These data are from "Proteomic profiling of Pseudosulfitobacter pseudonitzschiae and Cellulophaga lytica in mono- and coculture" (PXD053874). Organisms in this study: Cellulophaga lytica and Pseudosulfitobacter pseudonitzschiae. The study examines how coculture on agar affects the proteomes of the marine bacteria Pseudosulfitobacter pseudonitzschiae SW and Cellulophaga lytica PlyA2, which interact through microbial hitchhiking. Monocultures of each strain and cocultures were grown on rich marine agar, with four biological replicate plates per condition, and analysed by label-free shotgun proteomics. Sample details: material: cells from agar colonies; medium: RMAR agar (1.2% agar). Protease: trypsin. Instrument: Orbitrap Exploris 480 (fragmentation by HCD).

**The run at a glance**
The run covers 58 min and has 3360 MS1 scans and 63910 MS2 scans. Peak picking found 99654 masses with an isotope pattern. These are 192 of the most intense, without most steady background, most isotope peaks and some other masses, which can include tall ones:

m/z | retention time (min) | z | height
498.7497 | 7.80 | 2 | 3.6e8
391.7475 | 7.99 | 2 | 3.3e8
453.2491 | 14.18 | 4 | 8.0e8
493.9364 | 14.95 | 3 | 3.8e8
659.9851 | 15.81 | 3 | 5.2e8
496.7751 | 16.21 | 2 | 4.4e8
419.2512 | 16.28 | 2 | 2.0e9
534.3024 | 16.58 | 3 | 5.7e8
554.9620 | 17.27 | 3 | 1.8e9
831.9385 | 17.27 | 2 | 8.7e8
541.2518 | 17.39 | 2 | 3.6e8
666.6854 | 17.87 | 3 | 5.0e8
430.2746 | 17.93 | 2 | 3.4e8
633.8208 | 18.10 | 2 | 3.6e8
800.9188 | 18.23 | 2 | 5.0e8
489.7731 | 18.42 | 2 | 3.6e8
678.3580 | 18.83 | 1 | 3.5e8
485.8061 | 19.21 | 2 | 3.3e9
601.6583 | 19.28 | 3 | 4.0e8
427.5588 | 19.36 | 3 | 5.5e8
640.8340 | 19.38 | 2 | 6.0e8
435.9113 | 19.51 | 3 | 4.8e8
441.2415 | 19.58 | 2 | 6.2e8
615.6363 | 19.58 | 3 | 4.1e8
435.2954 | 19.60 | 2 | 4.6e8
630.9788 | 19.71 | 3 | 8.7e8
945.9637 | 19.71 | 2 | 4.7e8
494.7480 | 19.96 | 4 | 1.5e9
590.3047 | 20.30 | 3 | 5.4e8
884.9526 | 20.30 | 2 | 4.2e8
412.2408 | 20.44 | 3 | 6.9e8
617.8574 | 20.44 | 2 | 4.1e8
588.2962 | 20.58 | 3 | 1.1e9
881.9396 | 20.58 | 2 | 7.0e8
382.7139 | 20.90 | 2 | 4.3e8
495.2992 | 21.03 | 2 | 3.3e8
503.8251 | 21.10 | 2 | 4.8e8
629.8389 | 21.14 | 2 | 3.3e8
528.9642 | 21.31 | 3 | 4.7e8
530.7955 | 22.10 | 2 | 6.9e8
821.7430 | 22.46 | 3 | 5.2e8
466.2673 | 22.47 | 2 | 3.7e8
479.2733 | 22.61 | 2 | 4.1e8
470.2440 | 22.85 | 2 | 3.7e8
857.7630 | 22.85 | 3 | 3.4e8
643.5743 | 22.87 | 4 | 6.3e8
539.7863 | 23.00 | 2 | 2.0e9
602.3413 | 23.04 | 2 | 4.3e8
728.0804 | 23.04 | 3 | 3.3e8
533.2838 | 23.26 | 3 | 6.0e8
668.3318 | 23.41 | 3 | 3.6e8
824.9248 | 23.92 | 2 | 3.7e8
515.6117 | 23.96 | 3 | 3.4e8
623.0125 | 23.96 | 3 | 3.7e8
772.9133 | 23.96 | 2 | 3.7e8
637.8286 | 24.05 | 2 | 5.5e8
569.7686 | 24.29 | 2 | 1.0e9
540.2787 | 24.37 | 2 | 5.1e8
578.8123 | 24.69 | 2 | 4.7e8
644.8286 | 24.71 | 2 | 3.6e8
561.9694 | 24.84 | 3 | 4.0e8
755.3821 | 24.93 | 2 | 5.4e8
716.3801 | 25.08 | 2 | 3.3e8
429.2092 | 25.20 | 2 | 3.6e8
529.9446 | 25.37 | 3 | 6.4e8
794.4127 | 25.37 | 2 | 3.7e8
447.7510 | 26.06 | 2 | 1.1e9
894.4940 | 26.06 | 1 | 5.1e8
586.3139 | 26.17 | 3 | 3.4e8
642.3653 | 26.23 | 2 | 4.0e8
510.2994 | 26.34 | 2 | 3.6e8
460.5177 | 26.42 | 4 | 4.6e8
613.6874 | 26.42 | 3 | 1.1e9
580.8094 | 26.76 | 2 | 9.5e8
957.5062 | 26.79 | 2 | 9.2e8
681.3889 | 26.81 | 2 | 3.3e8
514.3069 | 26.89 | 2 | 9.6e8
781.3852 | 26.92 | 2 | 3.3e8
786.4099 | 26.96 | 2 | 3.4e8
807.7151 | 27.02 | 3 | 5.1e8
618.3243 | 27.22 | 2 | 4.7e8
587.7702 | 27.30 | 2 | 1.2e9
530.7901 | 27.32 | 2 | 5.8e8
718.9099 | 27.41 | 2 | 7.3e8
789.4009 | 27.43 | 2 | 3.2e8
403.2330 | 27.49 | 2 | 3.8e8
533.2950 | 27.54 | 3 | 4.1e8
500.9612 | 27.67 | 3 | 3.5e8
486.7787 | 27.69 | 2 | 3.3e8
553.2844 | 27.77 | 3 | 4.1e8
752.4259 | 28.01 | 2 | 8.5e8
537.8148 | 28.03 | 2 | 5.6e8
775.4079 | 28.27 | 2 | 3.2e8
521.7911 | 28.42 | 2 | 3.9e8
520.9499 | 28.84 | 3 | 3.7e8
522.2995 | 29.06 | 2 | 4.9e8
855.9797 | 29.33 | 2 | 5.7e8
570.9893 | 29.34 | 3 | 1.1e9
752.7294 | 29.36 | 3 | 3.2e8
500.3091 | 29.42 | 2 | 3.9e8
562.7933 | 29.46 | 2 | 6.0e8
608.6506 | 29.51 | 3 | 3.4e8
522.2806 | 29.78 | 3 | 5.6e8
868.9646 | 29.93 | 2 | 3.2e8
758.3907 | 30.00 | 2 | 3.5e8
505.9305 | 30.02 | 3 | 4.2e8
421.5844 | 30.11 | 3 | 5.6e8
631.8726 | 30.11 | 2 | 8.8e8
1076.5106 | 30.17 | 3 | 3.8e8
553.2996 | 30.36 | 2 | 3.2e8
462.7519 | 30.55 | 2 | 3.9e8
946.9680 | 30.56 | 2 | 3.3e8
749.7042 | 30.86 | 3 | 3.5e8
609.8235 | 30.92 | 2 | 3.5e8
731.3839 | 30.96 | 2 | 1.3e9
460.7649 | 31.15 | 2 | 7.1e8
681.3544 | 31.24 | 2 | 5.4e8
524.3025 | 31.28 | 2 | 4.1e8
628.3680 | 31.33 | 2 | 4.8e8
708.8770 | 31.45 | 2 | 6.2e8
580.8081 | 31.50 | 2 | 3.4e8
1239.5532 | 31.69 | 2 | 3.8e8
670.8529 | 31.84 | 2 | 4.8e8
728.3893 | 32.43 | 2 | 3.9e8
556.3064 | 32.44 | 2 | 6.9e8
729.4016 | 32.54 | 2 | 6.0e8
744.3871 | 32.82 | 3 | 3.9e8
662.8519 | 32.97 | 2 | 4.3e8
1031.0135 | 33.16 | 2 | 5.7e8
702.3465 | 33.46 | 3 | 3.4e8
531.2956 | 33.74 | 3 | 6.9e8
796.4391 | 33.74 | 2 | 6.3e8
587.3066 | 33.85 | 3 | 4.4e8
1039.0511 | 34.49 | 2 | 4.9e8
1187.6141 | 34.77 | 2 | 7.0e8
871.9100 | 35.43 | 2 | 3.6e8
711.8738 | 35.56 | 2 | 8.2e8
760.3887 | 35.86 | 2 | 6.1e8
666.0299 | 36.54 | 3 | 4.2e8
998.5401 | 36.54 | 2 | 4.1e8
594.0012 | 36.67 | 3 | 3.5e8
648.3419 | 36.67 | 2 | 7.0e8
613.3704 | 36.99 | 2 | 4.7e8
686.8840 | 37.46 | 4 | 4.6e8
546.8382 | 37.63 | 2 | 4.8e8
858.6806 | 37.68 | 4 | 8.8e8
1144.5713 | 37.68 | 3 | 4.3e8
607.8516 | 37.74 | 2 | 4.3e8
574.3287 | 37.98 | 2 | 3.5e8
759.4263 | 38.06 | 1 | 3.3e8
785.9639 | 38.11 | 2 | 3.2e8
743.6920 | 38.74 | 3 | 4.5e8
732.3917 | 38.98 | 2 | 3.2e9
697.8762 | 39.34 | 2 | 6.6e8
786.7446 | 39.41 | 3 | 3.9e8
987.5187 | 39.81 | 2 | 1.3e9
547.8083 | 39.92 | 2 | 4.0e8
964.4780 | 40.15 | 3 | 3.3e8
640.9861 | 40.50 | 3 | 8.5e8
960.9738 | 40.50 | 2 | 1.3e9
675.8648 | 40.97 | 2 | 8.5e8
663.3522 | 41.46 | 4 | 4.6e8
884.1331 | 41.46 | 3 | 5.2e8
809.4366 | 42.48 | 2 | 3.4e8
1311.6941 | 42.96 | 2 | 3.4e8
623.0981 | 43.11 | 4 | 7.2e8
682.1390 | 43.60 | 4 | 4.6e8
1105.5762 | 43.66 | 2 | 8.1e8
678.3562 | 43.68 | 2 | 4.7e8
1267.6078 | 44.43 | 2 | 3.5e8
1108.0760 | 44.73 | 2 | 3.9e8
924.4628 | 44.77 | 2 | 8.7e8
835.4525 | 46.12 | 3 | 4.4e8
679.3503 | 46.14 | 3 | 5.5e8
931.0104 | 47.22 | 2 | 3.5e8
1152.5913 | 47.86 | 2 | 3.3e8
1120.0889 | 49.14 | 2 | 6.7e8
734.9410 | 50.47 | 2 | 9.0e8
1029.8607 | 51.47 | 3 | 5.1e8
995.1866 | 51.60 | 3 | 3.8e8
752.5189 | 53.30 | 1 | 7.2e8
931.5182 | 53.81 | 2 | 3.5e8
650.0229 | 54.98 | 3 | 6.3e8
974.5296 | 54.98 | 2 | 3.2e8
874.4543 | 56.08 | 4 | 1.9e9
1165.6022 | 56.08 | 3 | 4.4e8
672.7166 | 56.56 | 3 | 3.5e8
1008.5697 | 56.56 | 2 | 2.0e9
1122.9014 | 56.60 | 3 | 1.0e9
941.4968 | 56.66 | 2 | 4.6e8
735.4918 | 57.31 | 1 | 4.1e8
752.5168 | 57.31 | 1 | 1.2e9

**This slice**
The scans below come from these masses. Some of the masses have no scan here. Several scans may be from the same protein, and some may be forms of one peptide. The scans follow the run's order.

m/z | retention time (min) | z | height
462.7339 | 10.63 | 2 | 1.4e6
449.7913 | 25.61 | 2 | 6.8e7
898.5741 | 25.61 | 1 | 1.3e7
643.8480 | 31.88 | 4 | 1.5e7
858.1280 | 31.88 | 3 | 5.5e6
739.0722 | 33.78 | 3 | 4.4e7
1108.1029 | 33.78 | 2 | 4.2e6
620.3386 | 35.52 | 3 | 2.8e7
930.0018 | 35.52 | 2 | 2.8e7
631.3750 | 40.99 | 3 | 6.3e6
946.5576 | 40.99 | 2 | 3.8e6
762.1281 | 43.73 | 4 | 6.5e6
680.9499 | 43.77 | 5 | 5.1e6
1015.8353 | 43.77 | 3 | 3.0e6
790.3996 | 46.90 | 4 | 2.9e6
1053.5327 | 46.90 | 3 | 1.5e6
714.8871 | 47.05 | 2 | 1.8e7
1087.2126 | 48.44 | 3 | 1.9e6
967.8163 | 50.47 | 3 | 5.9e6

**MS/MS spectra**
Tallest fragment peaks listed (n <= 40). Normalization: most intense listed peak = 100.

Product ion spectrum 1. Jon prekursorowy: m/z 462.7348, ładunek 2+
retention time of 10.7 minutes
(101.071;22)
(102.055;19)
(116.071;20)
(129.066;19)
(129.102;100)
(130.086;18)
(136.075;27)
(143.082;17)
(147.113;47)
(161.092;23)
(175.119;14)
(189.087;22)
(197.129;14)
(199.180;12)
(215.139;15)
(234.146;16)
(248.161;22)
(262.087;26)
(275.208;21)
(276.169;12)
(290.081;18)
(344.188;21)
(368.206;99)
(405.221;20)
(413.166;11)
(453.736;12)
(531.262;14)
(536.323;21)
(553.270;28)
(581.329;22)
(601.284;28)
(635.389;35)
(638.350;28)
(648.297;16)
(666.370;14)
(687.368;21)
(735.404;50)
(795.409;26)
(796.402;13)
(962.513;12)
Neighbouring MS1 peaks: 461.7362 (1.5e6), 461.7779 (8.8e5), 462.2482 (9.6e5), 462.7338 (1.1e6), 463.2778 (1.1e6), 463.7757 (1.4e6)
Assigned peaks: {"y1+ +K": 147.113, "y2+ +K": 275.208, "y4+ +NF": 536.323, "y5+ +V": 635.389, "y6++ +C[+71.0371]": 405.221, "b2+ +DC[+71.0371]": 290.081, "y1-H2O+": 129.102, "y1-NH3+": 130.086, "a2+": 262.087}
Sequence: DC[+71.0371]VNFKK - 90%
Source protein: Saccharopine dehydrogenase (NADP(+), L-lysine-forming) (Celly_0913, F0RDJ7)

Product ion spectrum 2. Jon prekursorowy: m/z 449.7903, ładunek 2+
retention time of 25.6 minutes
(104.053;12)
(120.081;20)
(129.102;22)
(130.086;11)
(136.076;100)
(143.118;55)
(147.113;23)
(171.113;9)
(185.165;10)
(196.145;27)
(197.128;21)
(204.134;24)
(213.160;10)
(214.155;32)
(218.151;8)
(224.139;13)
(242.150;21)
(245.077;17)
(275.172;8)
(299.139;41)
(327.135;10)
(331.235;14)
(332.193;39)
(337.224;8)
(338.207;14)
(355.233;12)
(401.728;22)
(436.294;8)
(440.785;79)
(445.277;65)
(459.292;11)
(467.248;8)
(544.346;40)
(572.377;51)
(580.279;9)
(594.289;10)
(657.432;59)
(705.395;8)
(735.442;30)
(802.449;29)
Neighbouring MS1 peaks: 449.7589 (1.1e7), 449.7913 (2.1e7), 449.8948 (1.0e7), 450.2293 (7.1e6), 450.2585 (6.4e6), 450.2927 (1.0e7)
Assigned peaks: {"y1+ +K": 147.113, "y2+ +G": 204.134, "y3+ +A": 275.172, "y4+ +G": 332.193, "y5+ +L": 445.277, "y6+ +V": 544.346, "y7+ +L": 657.432, "b2+ +QI": 242.150, "b3+ +L": 355.233, "y1-H2O+": 129.102, "y1-NH3+": 130.086, "b2-H2O+": 224.139, "b3-H2O+": 337.224, "b3-NH3+": 338.207, "b4-H2O+": 436.294, "b8-NH3+": 735.442, "a2+": 214.155, "prec-H2O++": 440.785, "internal LG-CO": 143.118, "internal LG": 171.113, "internal LV-CO": 185.165, "internal LV": 213.160}
Sequence: QILVLGAGK - 99%
Source protein: Saccharopine dehydrogenase (NADP(+), L-lysine-forming) (Celly_0913, F0RDJ7)

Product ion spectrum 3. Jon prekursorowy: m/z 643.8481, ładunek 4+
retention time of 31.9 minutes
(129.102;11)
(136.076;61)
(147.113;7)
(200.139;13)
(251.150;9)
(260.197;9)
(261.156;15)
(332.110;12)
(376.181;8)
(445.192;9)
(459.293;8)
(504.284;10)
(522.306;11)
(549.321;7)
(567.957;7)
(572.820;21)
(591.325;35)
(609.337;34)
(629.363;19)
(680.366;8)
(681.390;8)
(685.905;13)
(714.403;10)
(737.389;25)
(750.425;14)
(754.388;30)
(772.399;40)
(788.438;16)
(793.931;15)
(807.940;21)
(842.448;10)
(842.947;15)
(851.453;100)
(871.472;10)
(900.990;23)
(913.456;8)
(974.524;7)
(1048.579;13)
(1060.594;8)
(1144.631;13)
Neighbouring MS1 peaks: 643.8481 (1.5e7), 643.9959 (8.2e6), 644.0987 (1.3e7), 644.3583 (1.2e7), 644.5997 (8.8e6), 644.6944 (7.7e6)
Assigned peaks: {"y1+ +K": 147.113, "y2+ +N": 261.156, "y3+ +D": 376.181, "y4+ +K": 504.284, "y8+": 974.524, "y10+ +GL": 1144.631, "y10++": 572.820, "y11++ +L": 629.363, "y12++ +L": 685.905, "y13++ +E": 750.425, "y14++ +D": 807.940, "y15++ +S": 851.453, "y16++ +V": 900.990, "b2+ +HL": 251.150, "b5+ +VTA": 522.306, "b6+ +S": 609.337, "b7+ +Y": 772.399, "b8+ +V": 871.472, "y1-H2O+": 129.102, "y15-H2O++": 842.448, "y15-NH3++": 842.947, "b6-H2O+": 591.325, "b7-H2O+": 754.388, "internal SDE": 332.110, "internal SDEL": 445.192, "imm. Y": 136.076}
Sequence: HLVTASYVSDELLGLNKEVKDNK - 99%
Source protein: Saccharopine dehydrogenase (NADP(+), L-lysine-forming) (Celly_0913, F0RDJ7)

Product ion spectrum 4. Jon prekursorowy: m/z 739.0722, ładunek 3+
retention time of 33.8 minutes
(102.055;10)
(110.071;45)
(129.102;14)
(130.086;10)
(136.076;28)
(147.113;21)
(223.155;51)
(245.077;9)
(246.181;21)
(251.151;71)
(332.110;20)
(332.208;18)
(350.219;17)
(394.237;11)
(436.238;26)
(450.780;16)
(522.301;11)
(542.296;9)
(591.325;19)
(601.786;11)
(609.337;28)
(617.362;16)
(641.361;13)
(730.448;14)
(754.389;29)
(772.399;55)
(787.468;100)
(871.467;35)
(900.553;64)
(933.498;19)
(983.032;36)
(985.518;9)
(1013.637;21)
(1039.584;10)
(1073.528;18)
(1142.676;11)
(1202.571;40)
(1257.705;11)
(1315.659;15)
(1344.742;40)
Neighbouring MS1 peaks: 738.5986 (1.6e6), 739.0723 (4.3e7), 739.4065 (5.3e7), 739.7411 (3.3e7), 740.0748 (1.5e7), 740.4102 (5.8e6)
Relative to scan 3, the neutral mass is about 357.17 Da lighter. Shared peaks include that scan's b2+, b5+, b6+, b7+, b8+ and y1+. Moved by the same mass, divided by the ion's charge: that scan's y8+ to 617.362 (y5+ here), y10+ to 787.468 (y7+ here), y10++ to 394.237 (y7++ here), y11++ to 450.780 (y8++ here).
Assigned peaks: {"y1+ +K": 147.113, "y2+ +V": 246.181, "y5+ +NKE": 617.362, "y6+ +L": 730.448, "y7+ +G": 787.468, "y7++": 394.237, "y8+ +L": 900.553, "y8++": 450.780, "y9+ +L": 1013.637, "y10+ +E": 1142.676, "y11+ +D": 1257.705, "y12+ +S": 1344.742, "y17++": 933.498, "y18++ +V": 983.032, "b2+ +HL": 251.151, "b3+ +V": 350.219, "b5+ +TA": 522.301, "b6+ +S": 609.337, "b7+ +Y": 772.399, "b8+ +V": 871.467, "b8++": 436.238, "b10+ +SD": 1073.528, "b11+ +E": 1202.571, "b11++": 601.786, "b12+ +L": 1315.659, "b18++": 985.518, "y1-H2O+": 129.102, "y1-NH3+": 130.086, "b3-H2O+": 332.208, "b6-H2O+": 591.325, "b7-H2O+": 754.389, "a2+": 223.155, "internal DE": 245.077, "internal SDE": 332.110, "imm. E": 102.055, "imm. H": 110.071, "imm. Y": 136.076}
Sequence: HLVTASYVSDELLGLNKEVK - 99%
Source protein: Saccharopine dehydrogenase (NADP(+), L-lysine-forming) (Celly_0913, F0RDJ7)

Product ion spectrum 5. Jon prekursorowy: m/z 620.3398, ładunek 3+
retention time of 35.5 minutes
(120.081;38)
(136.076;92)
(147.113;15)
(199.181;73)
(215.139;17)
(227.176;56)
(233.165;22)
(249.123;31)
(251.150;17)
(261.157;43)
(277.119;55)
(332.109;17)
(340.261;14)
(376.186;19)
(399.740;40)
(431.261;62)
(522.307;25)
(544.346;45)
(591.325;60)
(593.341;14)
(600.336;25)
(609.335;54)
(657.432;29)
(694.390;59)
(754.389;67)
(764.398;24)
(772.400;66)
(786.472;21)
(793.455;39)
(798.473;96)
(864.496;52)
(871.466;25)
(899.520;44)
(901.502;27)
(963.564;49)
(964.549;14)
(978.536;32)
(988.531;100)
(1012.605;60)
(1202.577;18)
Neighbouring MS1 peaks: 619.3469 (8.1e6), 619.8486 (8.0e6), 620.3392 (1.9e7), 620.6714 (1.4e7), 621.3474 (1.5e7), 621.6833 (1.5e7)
Relative to scan 4, this peptide measures about 356.20 Da lighter. Recurring here: that scan's b2+, b5+, b6+, b7+, b8+, b11+ and y1+. Moved by the same mass: that scan's y7+ to 431.261 (y4+ here), y8+ to 544.346 (y5+ here), y9+ to 657.432 (y6+ here), y10+ to 786.472 (y7+ here), y11+ to 901.502 (y8+ here).
Assigned peaks: {"y1+ +K": 147.113, "y2+ +N": 261.157, "y4+ +GL": 431.261, "y5+ +L": 544.346, "y6+ +L": 657.432, "y7+ +E": 786.472, "y8+ +D": 901.502, "y9+ +S": 988.531, "b2+ +HL": 251.150, "b5+ +VTA": 522.307, "b6+ +S": 609.335, "b7+ +Y": 772.400, "b8+ +V": 871.466, "b11+ +SDE": 1202.577, "b6-H2O+": 591.325, "b7-H2O+": 754.389, "internal SDE": 332.109, "imm. Y": 136.076}
Sequence: HLVTASYVSDELLGLNK - 99%
Source protein: Saccharopine dehydrogenase (NADP(+), L-lysine-forming) (Celly_0913, F0RDJ7)
Looks chimeric with: LILTPIEQAIK, 2+, precursor 619.89. Ions: b2+ 227.176, b3+ 340.261, y7+ 798.473, y8+ 899.520, y9+ 1012.605

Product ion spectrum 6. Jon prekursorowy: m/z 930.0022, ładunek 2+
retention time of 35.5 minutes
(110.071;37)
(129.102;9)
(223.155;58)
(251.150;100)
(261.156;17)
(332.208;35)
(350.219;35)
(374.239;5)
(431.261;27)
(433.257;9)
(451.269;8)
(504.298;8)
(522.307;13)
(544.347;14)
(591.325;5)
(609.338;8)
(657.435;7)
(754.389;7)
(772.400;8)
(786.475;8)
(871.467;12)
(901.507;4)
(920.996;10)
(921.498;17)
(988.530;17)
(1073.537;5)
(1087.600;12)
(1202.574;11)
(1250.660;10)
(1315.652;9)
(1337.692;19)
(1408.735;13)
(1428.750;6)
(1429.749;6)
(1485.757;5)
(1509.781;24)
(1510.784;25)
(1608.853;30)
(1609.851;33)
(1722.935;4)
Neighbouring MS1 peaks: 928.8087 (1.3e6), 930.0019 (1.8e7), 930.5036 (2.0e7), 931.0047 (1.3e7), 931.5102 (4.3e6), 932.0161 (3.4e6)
The same neutral mass as scan 5, in a different charge state and at about the same time. Recurring here: scan 5's b11+, y2+, y4+, y5+, y6+, y7+, y8+ and y9+.
Assigned peaks: {"y2+ +NK": 261.156, "y3+ +L": 374.239, "y4+ +G": 431.261, "y5+ +L": 544.347, "y6+ +L": 657.435, "y7+ +E": 786.475, "y8+ +D": 901.507, "y9+ +S": 988.530, "y10+ +V": 1087.600, "y11+ +Y": 1250.660, "y12+ +S": 1337.692, "y13+ +A": 1408.735, "y14+ +T": 1509.781, "y15+ +V": 1608.853, "b2+ +HL": 251.150, "b3+ +V": 350.219, "b4+ +T": 451.269, "b5+ +A": 522.307, "b6+ +S": 609.338, "b7+ +Y": 772.400, "b8+ +V": 871.467, "b10+ +SD": 1073.537, "b11+ +E": 1202.574, "b12+ +L": 1315.652, "b13+ +L": 1428.750, "b14+ +G": 1485.757, "y1-H2O+": 129.102, "b3-H2O+": 332.208, "b4-H2O+": 433.257, "b5-H2O+": 504.298, "b6-H2O+": 591.325, "b7-H2O+": 754.389, "a2+": 223.155, "prec-H2O++": 920.996, "prec-NH3++": 921.498, "imm. H": 110.071, "b13+ 13C": 1429.749, "y14+ 13C": 1510.784, "y15+ 13C": 1609.851}
Sequence: HLVTASYVSDELLGLNK - 99%
Source protein: Saccharopine dehydrogenase (NADP(+), L-lysine-forming) (Celly_0913, F0RDJ7)

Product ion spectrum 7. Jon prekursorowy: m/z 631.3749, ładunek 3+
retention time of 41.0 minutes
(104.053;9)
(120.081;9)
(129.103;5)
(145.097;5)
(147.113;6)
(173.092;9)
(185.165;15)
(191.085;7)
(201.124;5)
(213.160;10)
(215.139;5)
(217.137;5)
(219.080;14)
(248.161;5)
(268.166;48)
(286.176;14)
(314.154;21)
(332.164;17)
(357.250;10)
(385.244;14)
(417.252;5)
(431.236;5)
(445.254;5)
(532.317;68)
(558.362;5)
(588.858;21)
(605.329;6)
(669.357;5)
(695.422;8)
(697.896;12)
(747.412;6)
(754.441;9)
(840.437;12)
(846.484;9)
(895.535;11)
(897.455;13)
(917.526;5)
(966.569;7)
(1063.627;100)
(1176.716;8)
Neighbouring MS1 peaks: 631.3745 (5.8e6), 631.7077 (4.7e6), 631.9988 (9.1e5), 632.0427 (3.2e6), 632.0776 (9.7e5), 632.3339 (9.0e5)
Assigned peaks: {"y1+ +K": 147.113, "y5+": 558.362, "y6+ +H": 695.422, "y8+ +SL": 895.535, "y9+ +A": 966.569, "y10+ +P": 1063.627, "y10++": 532.317, "y11+ +L": 1176.716, "y11++": 588.858, "y13++ +SM": 697.896, "y14++ +I": 754.441, "b2+ +AT": 173.092, "b3+ +L": 286.176, "b4+ +V": 385.244, "y1-H2O+": 129.103, "y2-NH3+": 201.124, "b3-H2O+": 268.166, "a2+": 145.097, "a4+": 357.250, "internal LV-CO": 185.165, "internal SM-CO": 191.085, "internal LV": 213.160, "internal TL": 215.139, "internal SM": 219.080, "internal ISM-H2O": 314.154, "internal ISM": 332.164, "internal VISM": 431.236, "imm. M": 104.053}
Sequence: ATLVISMLPASLHIQVAK - 99%
Source protein: Saccharopine dehydrogenase (NADP(+), L-lysine-forming) (Celly_0913, F0RDJ7)

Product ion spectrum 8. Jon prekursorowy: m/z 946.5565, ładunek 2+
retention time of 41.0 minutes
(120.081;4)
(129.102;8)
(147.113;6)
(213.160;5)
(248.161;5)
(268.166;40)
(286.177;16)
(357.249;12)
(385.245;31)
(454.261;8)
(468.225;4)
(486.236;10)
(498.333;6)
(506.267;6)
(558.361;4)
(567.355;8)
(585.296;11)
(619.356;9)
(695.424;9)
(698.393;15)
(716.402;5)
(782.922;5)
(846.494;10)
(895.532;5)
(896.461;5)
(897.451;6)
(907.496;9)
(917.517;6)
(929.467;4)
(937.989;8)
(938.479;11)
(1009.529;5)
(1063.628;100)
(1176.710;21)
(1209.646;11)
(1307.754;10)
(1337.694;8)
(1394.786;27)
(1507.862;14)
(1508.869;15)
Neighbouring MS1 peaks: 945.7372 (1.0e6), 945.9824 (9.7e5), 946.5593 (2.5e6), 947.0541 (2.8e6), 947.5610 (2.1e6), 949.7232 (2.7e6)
The same neutral mass as scan 7, at another charge and at about the same time. Shared peaks include that scan's b3+, b4+, y1+, y5+, y6+, y8+, y10+ and y11+.
Assigned peaks: {"y1+ +K": 147.113, "y5+": 558.361, "y6+ +H": 695.424, "y8+ +SL": 895.532, "y10+ +PA": 1063.628, "y11+ +L": 1176.710, "y12+ +M": 1307.754, "y13+ +S": 1394.786, "y14+ +I": 1507.862, "b3+ +ATL": 286.177, "b4+ +V": 385.245, "b5+ +I": 498.333, "b7+ +SM": 716.402, "y1-H2O+": 129.102, "b3-H2O+": 268.166, "b6-H2O+": 567.355, "b7-H2O+": 698.393, "a4+": 357.249, "internal LV": 213.160, "internal PASLHI": 619.356, "y14+ 13C": 1508.869}
Sequence: ATLVISMLPASLHIQVAK - 99%
Source protein: Saccharopine dehydrogenase (NADP(+), L-lysine-forming) (Celly_0913, F0RDJ7)

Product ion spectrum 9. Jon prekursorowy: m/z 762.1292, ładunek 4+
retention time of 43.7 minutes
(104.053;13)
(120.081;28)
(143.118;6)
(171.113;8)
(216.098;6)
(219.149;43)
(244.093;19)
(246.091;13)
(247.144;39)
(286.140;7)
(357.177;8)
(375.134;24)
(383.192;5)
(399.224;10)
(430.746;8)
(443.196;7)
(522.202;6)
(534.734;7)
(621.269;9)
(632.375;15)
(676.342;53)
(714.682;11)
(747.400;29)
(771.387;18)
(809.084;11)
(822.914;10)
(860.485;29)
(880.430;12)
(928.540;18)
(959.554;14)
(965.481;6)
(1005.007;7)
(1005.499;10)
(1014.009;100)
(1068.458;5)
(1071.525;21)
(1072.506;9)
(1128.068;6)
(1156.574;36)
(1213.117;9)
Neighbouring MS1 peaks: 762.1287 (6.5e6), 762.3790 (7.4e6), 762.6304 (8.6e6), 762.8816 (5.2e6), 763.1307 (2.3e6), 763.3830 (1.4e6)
Assigned peaks: {"y5+": 632.375, "y6+ +D": 747.400, "y7+ +I": 860.485, "y7++": 430.746, "y8+ +V": 959.554, "y14++": 822.914, "y15++ +D": 880.430, "y17++ +GI": 965.481, "y18++ +P": 1014.009, "y18+++": 676.342, "y19++ +D": 1071.525, "y19+++": 714.682, "y20++ +L": 1128.068, "y21++ +G": 1156.574, "y21+++": 771.387, "y22++ +I": 1213.117, "y22+++": 809.084, "b2+ +VF": 247.144, "b5+ +MNE": 621.269, "y18-H2O++": 1005.007, "y18-NH3++": 1005.499, "a2+": 219.149, "internal IG-CO": 143.118, "internal IG": 171.113, "internal NE-CO": 216.098, "internal NE": 244.093, "internal MN": 246.091, "internal GLD": 286.140, "internal NEI": 357.177, "internal MNE": 375.134, "internal GLDP": 383.192, "internal IGLD": 399.224, "internal FMNE": 522.202, "imm. M": 104.053, "imm. F": 120.081}
Sequence: VFMNEIGLDPGIDHMSAMQVIDSIREK - 99%
Source protein: Saccharopine dehydrogenase (NADP(+), L-lysine-forming) (Celly_0913, F0RDJ7)

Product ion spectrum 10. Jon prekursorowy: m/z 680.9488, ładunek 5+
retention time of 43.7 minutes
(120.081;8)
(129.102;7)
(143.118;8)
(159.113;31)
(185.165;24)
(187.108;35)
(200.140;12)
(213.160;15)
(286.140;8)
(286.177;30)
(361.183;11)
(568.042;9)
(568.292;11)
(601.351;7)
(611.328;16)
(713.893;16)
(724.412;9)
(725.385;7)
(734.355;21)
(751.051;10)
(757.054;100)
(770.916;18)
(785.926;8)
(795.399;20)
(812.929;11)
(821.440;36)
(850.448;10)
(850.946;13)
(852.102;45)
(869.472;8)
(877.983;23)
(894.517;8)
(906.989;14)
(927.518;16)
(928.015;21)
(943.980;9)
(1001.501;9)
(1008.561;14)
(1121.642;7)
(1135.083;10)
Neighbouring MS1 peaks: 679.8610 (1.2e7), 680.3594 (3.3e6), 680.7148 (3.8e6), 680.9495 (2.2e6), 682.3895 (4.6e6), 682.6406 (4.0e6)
Assigned peaks: {"y11++": 601.351, "y17++": 943.980, "y18++ +D": 1001.501, "y21++ +PGI": 1135.083, "y21+++": 757.054, "y22+++ +D": 795.399, "y24+++ +GL": 852.102, "b2+ +LV": 213.160, "b6+": 734.355, "y1-H2O+": 129.102, "y2-NH3+": 187.108, "a2+": 185.165, "internal GLD": 286.140, "imm. F": 120.081}
Sequence: LVFMNEIGLDPGIDHMSAMQVIDSIREKGGK - 90%
Source protein: Saccharopine dehydrogenase (NADP(+), L-lysine-forming) (Celly_0913, F0RDJ7)
Looks chimeric with: SVVLTNGTFLNGLIHIGER, 3+, precursor 680.71. Ions: b3+ 286.177, y3+ 361.183, y5+ 611.328, y6+ 724.412, y8+ 894.517, y9+ 1008.561, y10+ 1121.642

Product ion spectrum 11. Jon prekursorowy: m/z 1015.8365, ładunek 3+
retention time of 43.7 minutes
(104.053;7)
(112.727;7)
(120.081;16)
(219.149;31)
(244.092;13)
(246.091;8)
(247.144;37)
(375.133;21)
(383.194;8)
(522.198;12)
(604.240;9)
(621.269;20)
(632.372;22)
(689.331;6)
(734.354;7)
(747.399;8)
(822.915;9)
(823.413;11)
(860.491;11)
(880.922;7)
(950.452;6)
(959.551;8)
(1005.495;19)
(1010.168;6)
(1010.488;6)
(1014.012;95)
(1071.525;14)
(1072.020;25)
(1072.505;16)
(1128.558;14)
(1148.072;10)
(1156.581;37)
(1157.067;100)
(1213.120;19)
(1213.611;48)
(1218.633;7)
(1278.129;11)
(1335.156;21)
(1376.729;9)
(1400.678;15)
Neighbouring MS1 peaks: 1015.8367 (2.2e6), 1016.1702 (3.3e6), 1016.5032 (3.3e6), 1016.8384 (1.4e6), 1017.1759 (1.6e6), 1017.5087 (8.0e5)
The same neutral mass as scan 9, at another charge and at about the same time. Recurring here: that scan's y6+, y7+, y8+, y14++, y18++, y19++, y21++ and y22++.
Assigned peaks: {"y5+": 632.372, "y6+ +D": 747.399, "y7+ +I": 860.491, "y8+ +V": 959.551, "y10+ +MQ": 1218.633, "y12+ +SA": 1376.729, "y14++ +HM": 822.915, "y18++": 1014.012, "y19++ +D": 1071.525, "y21++ +GL": 1156.581, "y22++ +I": 1213.120, "b2+ +VF": 247.144, "b5+ +MNE": 621.269, "b6+ +I": 734.354, "y18-NH3++": 1005.495, "y21-NH3++": 1148.072, "b5-NH3+": 604.240, "a2+": 219.149, "prec-NH3+++": 1010.168, "internal NE": 244.092, "internal MN": 246.091, "internal MNE": 375.133, "internal GLDP": 383.194, "internal FMNE": 522.198, "imm. M": 104.053, "imm. F": 120.081, "y14++ 13C": 823.413, "y19++ 13C": 1072.020}
Sequence: VFMNEIGLDPGIDHMSAMQVIDSIREK - 90%
Source protein: Saccharopine dehydrogenase (NADP(+), L-lysine-forming) (Celly_0913, F0RDJ7)

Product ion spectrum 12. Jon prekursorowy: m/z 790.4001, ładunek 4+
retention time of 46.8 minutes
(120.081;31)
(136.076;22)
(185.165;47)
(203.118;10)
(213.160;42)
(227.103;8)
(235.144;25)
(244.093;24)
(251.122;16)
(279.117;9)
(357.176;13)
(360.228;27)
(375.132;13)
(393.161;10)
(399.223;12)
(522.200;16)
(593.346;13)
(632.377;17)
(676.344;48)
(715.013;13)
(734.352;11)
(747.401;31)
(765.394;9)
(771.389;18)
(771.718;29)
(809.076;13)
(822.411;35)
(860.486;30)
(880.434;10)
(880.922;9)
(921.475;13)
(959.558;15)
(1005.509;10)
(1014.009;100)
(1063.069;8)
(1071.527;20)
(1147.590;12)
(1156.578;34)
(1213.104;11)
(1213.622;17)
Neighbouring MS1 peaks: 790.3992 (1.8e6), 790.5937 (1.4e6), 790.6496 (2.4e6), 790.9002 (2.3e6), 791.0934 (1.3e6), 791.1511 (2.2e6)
Relative to scan 9, this peptide measures about 113.08 Da heavier. The peaks in common include that scan's y15++, y18++, y18+++, y19++, y21++, y21+++, y22++ and y22+++. Moved by the same mass: that scan's b2+ to 360.228 (b3+ here), b5+ to 734.352 (b6+ here).
Assigned peaks: {"y5+": 632.377, "y6+ +D": 747.401, "y7+ +I": 860.486, "y8+ +V": 959.558, "y15++": 880.434, "y18++ +PGI": 1014.009, "y18+++": 676.344, "y19++ +D": 1071.527, "y21++ +GL": 1156.578, "y21+++": 771.389, "y22++ +I": 1213.104, "y22+++": 809.076, "b2+ +LV": 213.160, "b3+ +F": 360.228, "b6+ +MNE": 734.352, "y18-NH3++": 1005.509, "a2+": 185.165, "internal NE": 244.093, "internal FM-CO": 251.122, "internal FM": 279.117, "internal NEI": 357.176, "internal MNE": 375.132, "internal FMN": 393.161, "internal IGLD": 399.223, "internal FMNE": 522.200, "imm. F": 120.081, "y21+++ 13C": 771.718}
Sequence: LVFMNEIGLDPGIDHMSAMQVIDSIREK - 90%
Source protein: Saccharopine dehydrogenase (NADP(+), L-lysine-forming) (Celly_0913, F0RDJ7)

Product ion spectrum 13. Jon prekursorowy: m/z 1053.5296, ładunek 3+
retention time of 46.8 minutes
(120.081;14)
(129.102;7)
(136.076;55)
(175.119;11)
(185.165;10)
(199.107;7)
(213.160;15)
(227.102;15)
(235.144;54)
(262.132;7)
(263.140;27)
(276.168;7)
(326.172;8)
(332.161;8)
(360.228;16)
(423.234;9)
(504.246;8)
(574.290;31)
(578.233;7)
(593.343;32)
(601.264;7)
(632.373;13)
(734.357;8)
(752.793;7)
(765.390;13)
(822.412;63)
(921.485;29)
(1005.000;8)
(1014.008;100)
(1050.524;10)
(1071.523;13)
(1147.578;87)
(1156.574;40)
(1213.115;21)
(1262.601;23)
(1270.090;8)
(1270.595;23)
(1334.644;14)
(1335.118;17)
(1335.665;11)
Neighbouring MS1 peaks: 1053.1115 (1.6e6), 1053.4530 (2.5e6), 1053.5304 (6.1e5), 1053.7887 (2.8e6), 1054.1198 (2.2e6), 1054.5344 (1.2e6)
The same neutral mass as scan 12, in a different charge state and at about the same time. The peaks in common include scan 12's b2+, b3+, b6+, y5+, y18++, y19++, y21++ and y22++.
Assigned peaks: {"y5+": 632.373, "y18++": 1014.008, "y19++ +D": 1071.523, "y21++ +GL": 1156.574, "y22++ +I": 1213.115, "b2+ +LV": 213.160, "b3+ +F": 360.228, "b6+ +MNE": 734.357, "y1-H2O+": 129.102, "y18-H2O++": 1005.000, "y21-H2O++": 1147.578, "a2+": 185.165, "internal LDP": 326.172, "imm. F": 120.081}
Sequence: LVFMNEIGLDPGIDHMSAMQVIDSIREK - 90%
Source protein: Saccharopine dehydrogenase (NADP(+), L-lysine-forming) (Celly_0913, F0RDJ7)

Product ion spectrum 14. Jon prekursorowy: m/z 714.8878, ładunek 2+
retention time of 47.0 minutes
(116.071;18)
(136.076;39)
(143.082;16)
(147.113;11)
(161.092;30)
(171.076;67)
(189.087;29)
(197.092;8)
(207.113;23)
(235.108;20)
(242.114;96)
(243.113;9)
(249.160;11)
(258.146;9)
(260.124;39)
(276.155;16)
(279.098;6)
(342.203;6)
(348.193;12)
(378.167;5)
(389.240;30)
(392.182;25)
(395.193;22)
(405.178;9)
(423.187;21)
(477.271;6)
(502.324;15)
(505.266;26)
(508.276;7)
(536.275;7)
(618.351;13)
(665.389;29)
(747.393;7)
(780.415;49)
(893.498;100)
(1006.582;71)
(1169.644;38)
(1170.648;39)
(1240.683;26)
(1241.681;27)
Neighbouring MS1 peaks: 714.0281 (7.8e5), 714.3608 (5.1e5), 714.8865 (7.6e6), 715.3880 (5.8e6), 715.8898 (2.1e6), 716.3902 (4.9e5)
Assigned peaks: {"y1+ +K": 147.113, "y2+ +E": 276.155, "y3+ +L": 389.240, "y4+ +L": 502.324, "y5+ +Y": 665.389, "y6+ +D": 780.415, "y7+ +L": 893.498, "y8+ +L": 1006.582, "y9+ +Y": 1169.644, "y10+ +A": 1240.683, "b2+ +ST": 189.087, "b3+ +A": 260.124, "b4+ +Y": 423.187, "b5+ +L": 536.275, "y2-H2O+": 258.146, "b2-H2O+": 171.076, "b3-H2O+": 242.114, "b4-H2O+": 405.178, "a2+": 161.092, "a4+": 395.193, "a5+": 508.276, "internal AY-CO": 207.113, "internal AY": 235.108, "internal DY": 279.098, "internal LLD": 342.203, "internal AYL": 348.193, "internal LDY": 392.182, "internal YLLD": 505.266, "imm. Y": 136.076, "y9+ 13C": 1170.648, "y10+ 13C": 1241.681}
Sequence: STAYLLDYLLEK - 99%
Source protein: Saccharopine dehydrogenase (NADP(+), L-lysine-forming) (Celly_0913, F0RDJ7)

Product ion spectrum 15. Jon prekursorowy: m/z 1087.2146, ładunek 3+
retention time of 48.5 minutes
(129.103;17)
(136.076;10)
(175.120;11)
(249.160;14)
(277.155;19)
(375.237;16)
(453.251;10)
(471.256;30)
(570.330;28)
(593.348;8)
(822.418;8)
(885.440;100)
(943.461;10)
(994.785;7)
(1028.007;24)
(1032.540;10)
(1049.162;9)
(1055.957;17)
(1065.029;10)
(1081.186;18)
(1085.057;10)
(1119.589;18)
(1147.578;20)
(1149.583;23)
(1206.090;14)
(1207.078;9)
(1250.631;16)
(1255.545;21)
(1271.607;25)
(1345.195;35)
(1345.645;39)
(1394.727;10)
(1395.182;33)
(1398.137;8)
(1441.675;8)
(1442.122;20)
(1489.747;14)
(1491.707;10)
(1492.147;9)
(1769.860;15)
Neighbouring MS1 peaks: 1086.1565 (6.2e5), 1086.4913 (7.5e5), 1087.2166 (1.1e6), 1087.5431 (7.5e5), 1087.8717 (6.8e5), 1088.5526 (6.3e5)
Assigned peaks: {"y1+ +R": 175.120, "y3+ +SI": 375.237, "y9+": 1032.540, "y10+ +S": 1119.589, "y11+ +M": 1250.631, "y16+": 1769.860, "y16++": 885.440, "y19++ +GLD": 1028.007, "y22++ +NEI": 1206.090, "y23++ +M": 1271.607, "b4+": 471.256, "b5+ +V": 570.330, "b13+": 1489.747, "b15++ +PG": 822.418, "b4-H2O+": 453.251, "b5-NH3++": 277.155, "prec-NH3+++": 1081.186}
Sequence: DNKLVFMNEIGLDPGIDHMSAMQVIDSIR selected as M+1 - 90%
Source protein: Saccharopine dehydrogenase (NADP(+), L-lysine-forming) (Celly_0913, F0RDJ7)

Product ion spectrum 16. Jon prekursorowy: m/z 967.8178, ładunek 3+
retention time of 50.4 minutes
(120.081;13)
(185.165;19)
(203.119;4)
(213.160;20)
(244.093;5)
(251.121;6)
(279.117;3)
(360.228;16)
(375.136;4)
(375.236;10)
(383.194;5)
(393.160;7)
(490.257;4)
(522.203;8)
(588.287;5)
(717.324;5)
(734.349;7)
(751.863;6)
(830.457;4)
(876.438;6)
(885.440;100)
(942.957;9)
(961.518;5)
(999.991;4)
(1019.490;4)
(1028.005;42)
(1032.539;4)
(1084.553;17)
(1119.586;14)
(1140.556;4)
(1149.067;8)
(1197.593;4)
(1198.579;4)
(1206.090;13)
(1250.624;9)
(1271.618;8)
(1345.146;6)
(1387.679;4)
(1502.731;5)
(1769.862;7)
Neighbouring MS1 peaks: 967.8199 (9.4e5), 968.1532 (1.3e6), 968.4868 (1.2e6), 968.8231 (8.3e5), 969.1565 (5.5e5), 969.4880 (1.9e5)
Relative to scan 13, the neutral mass is about 257.14 Da lighter. Shared peaks include scan 13's b2+, b3+ and b6+. Moved by the same mass, divided by the ion's charge: scan 13's y5+ to 375.236 (y3+ here), y18++ to 885.440 (y16++ here), y19++ to 942.957 (y17++ here), y21++ to 1028.005 (y19++ here), y22++ to 1084.553 (y20++ here).
Assigned peaks: {"y3+ +SIR": 375.236, "y4+ +D": 490.257, "y7+ +QVI": 830.457, "y8+ +M": 961.518, "y9+ +A": 1032.539, "y10+ +S": 1119.586, "y11+ +M": 1250.624, "y12+ +H": 1387.679, "y13+ +D": 1502.731, "y13++": 751.863, "y16+ +PGI": 1769.862, "y16++": 885.440, "y17++ +D": 942.957, "y19++ +GL": 1028.005, "y20++ +I": 1084.553, "y21++ +E": 1149.067, "y22++ +N": 1206.090, "y23++ +M": 1271.618, "y24++ +F": 1345.146, "b2+ +LV": 213.160, "b3+ +F": 360.228, "b6+ +MNE": 734.349, "y16-H2O++": 876.438, "y19-NH3++": 1019.490, "y21-NH3++": 1140.556, "b5-NH3+": 588.287, "b6-NH3+": 717.324, "b22-H2O++": 1197.593, "a2+": 185.165, "internal NE": 244.093, "internal FM-CO": 251.121, "internal FM": 279.117, "internal MNE": 375.136, "internal GLDP": 383.194, "internal FMN": 393.160, "internal FMNE": 522.203, "imm. F": 120.081}
Sequence: LVFMNEIGLDPGIDHMSAMQVIDSIR - 99%
Source protein: Saccharopine dehydrogenase (NADP(+), L-lysine-forming) (Celly_0913, F0RDJ7)

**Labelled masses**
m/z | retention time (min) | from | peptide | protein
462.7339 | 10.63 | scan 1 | DC[+71.0371]VNFKK | Saccharopine dehydrogenase (NADP(+), L-lysine-forming) (F0RDJ7)
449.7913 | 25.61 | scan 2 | QILVLGAGK | Saccharopine dehydrogenase (NADP(+), L-lysine-forming) (F0RDJ7)
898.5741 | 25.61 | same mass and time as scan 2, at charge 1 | QILVLGAGK | Saccharopine dehydrogenase (NADP(+), L-lysine-forming) (F0RDJ7)
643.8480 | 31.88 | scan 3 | HLVTASYVSDELLGLNKEVKDNK | Saccharopine dehydrogenase (NADP(+), L-lysine-forming) (F0RDJ7)
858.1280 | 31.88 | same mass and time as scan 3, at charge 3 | HLVTASYVSDELLGLNKEVKDNK | Saccharopine dehydrogenase (NADP(+), L-lysine-forming) (F0RDJ7)
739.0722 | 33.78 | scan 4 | HLVTASYVSDELLGLNKEVK | Saccharopine dehydrogenase (NADP(+), L-lysine-forming) (F0RDJ7)
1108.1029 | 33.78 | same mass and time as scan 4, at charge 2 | HLVTASYVSDELLGLNKEVK | Saccharopine dehydrogenase (NADP(+), L-lysine-forming) (F0RDJ7)
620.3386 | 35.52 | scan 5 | HLVTASYVSDELLGLNK | Saccharopine dehydrogenase (NADP(+), L-lysine-forming) (F0RDJ7)
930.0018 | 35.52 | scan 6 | HLVTASYVSDELLGLNK | Saccharopine dehydrogenase (NADP(+), L-lysine-forming) (F0RDJ7)
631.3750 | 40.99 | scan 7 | ATLVISMLPASLHIQVAK | Saccharopine dehydrogenase (NADP(+), L-lysine-forming) (F0RDJ7)
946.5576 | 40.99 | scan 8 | ATLVISMLPASLHIQVAK | Saccharopine dehydrogenase (NADP(+), L-lysine-forming) (F0RDJ7)
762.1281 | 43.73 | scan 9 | VFMNEIGLDPGIDHMSAMQVIDSIREK | Saccharopine dehydrogenase (NADP(+), L-lysine-forming) (F0RDJ7)
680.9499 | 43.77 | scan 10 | LVFMNEIGLDPGIDHMSAMQVIDSIREKGGK | Saccharopine dehydrogenase (NADP(+), L-lysine-forming) (F0RDJ7)
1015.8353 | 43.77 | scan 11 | VFMNEIGLDPGIDHMSAMQVIDSIREK | Saccharopine dehydrogenase (NADP(+), L-lysine-forming) (F0RDJ7)
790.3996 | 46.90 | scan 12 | LVFMNEIGLDPGIDHMSAMQVIDSIREK | Saccharopine dehydrogenase (NADP(+), L-lysine-forming) (F0RDJ7)
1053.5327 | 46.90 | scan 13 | LVFMNEIGLDPGIDHMSAMQVIDSIREK | Saccharopine dehydrogenase (NADP(+), L-lysine-forming) (F0RDJ7)
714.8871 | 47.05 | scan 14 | STAYLLDYLLEK | Saccharopine dehydrogenase (NADP(+), L-lysine-forming) (F0RDJ7)
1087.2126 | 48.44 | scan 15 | DNKLVFMNEIGLDPGIDHMSAMQVIDSIR selected as M+1 | Saccharopine dehydrogenase (NADP(+), L-lysine-forming) (F0RDJ7)
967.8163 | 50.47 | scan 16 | LVFMNEIGLDPGIDHMSAMQVIDSIR | Saccharopine dehydrogenase (NADP(+), L-lysine-forming) (F0RDJ7)

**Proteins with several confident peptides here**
- Scans 1, 2, 3, 4, 5, 6, 7, 8, 9, 10, 11, 12, 13, 14, 15 and 16: 12 peptides of Saccharopine dehydrogenase (NADP(+), L-lysine-forming) (Celly_0913, F0RDJ7). These scans cover residues 4-24 and 72-150 of its 457 residues.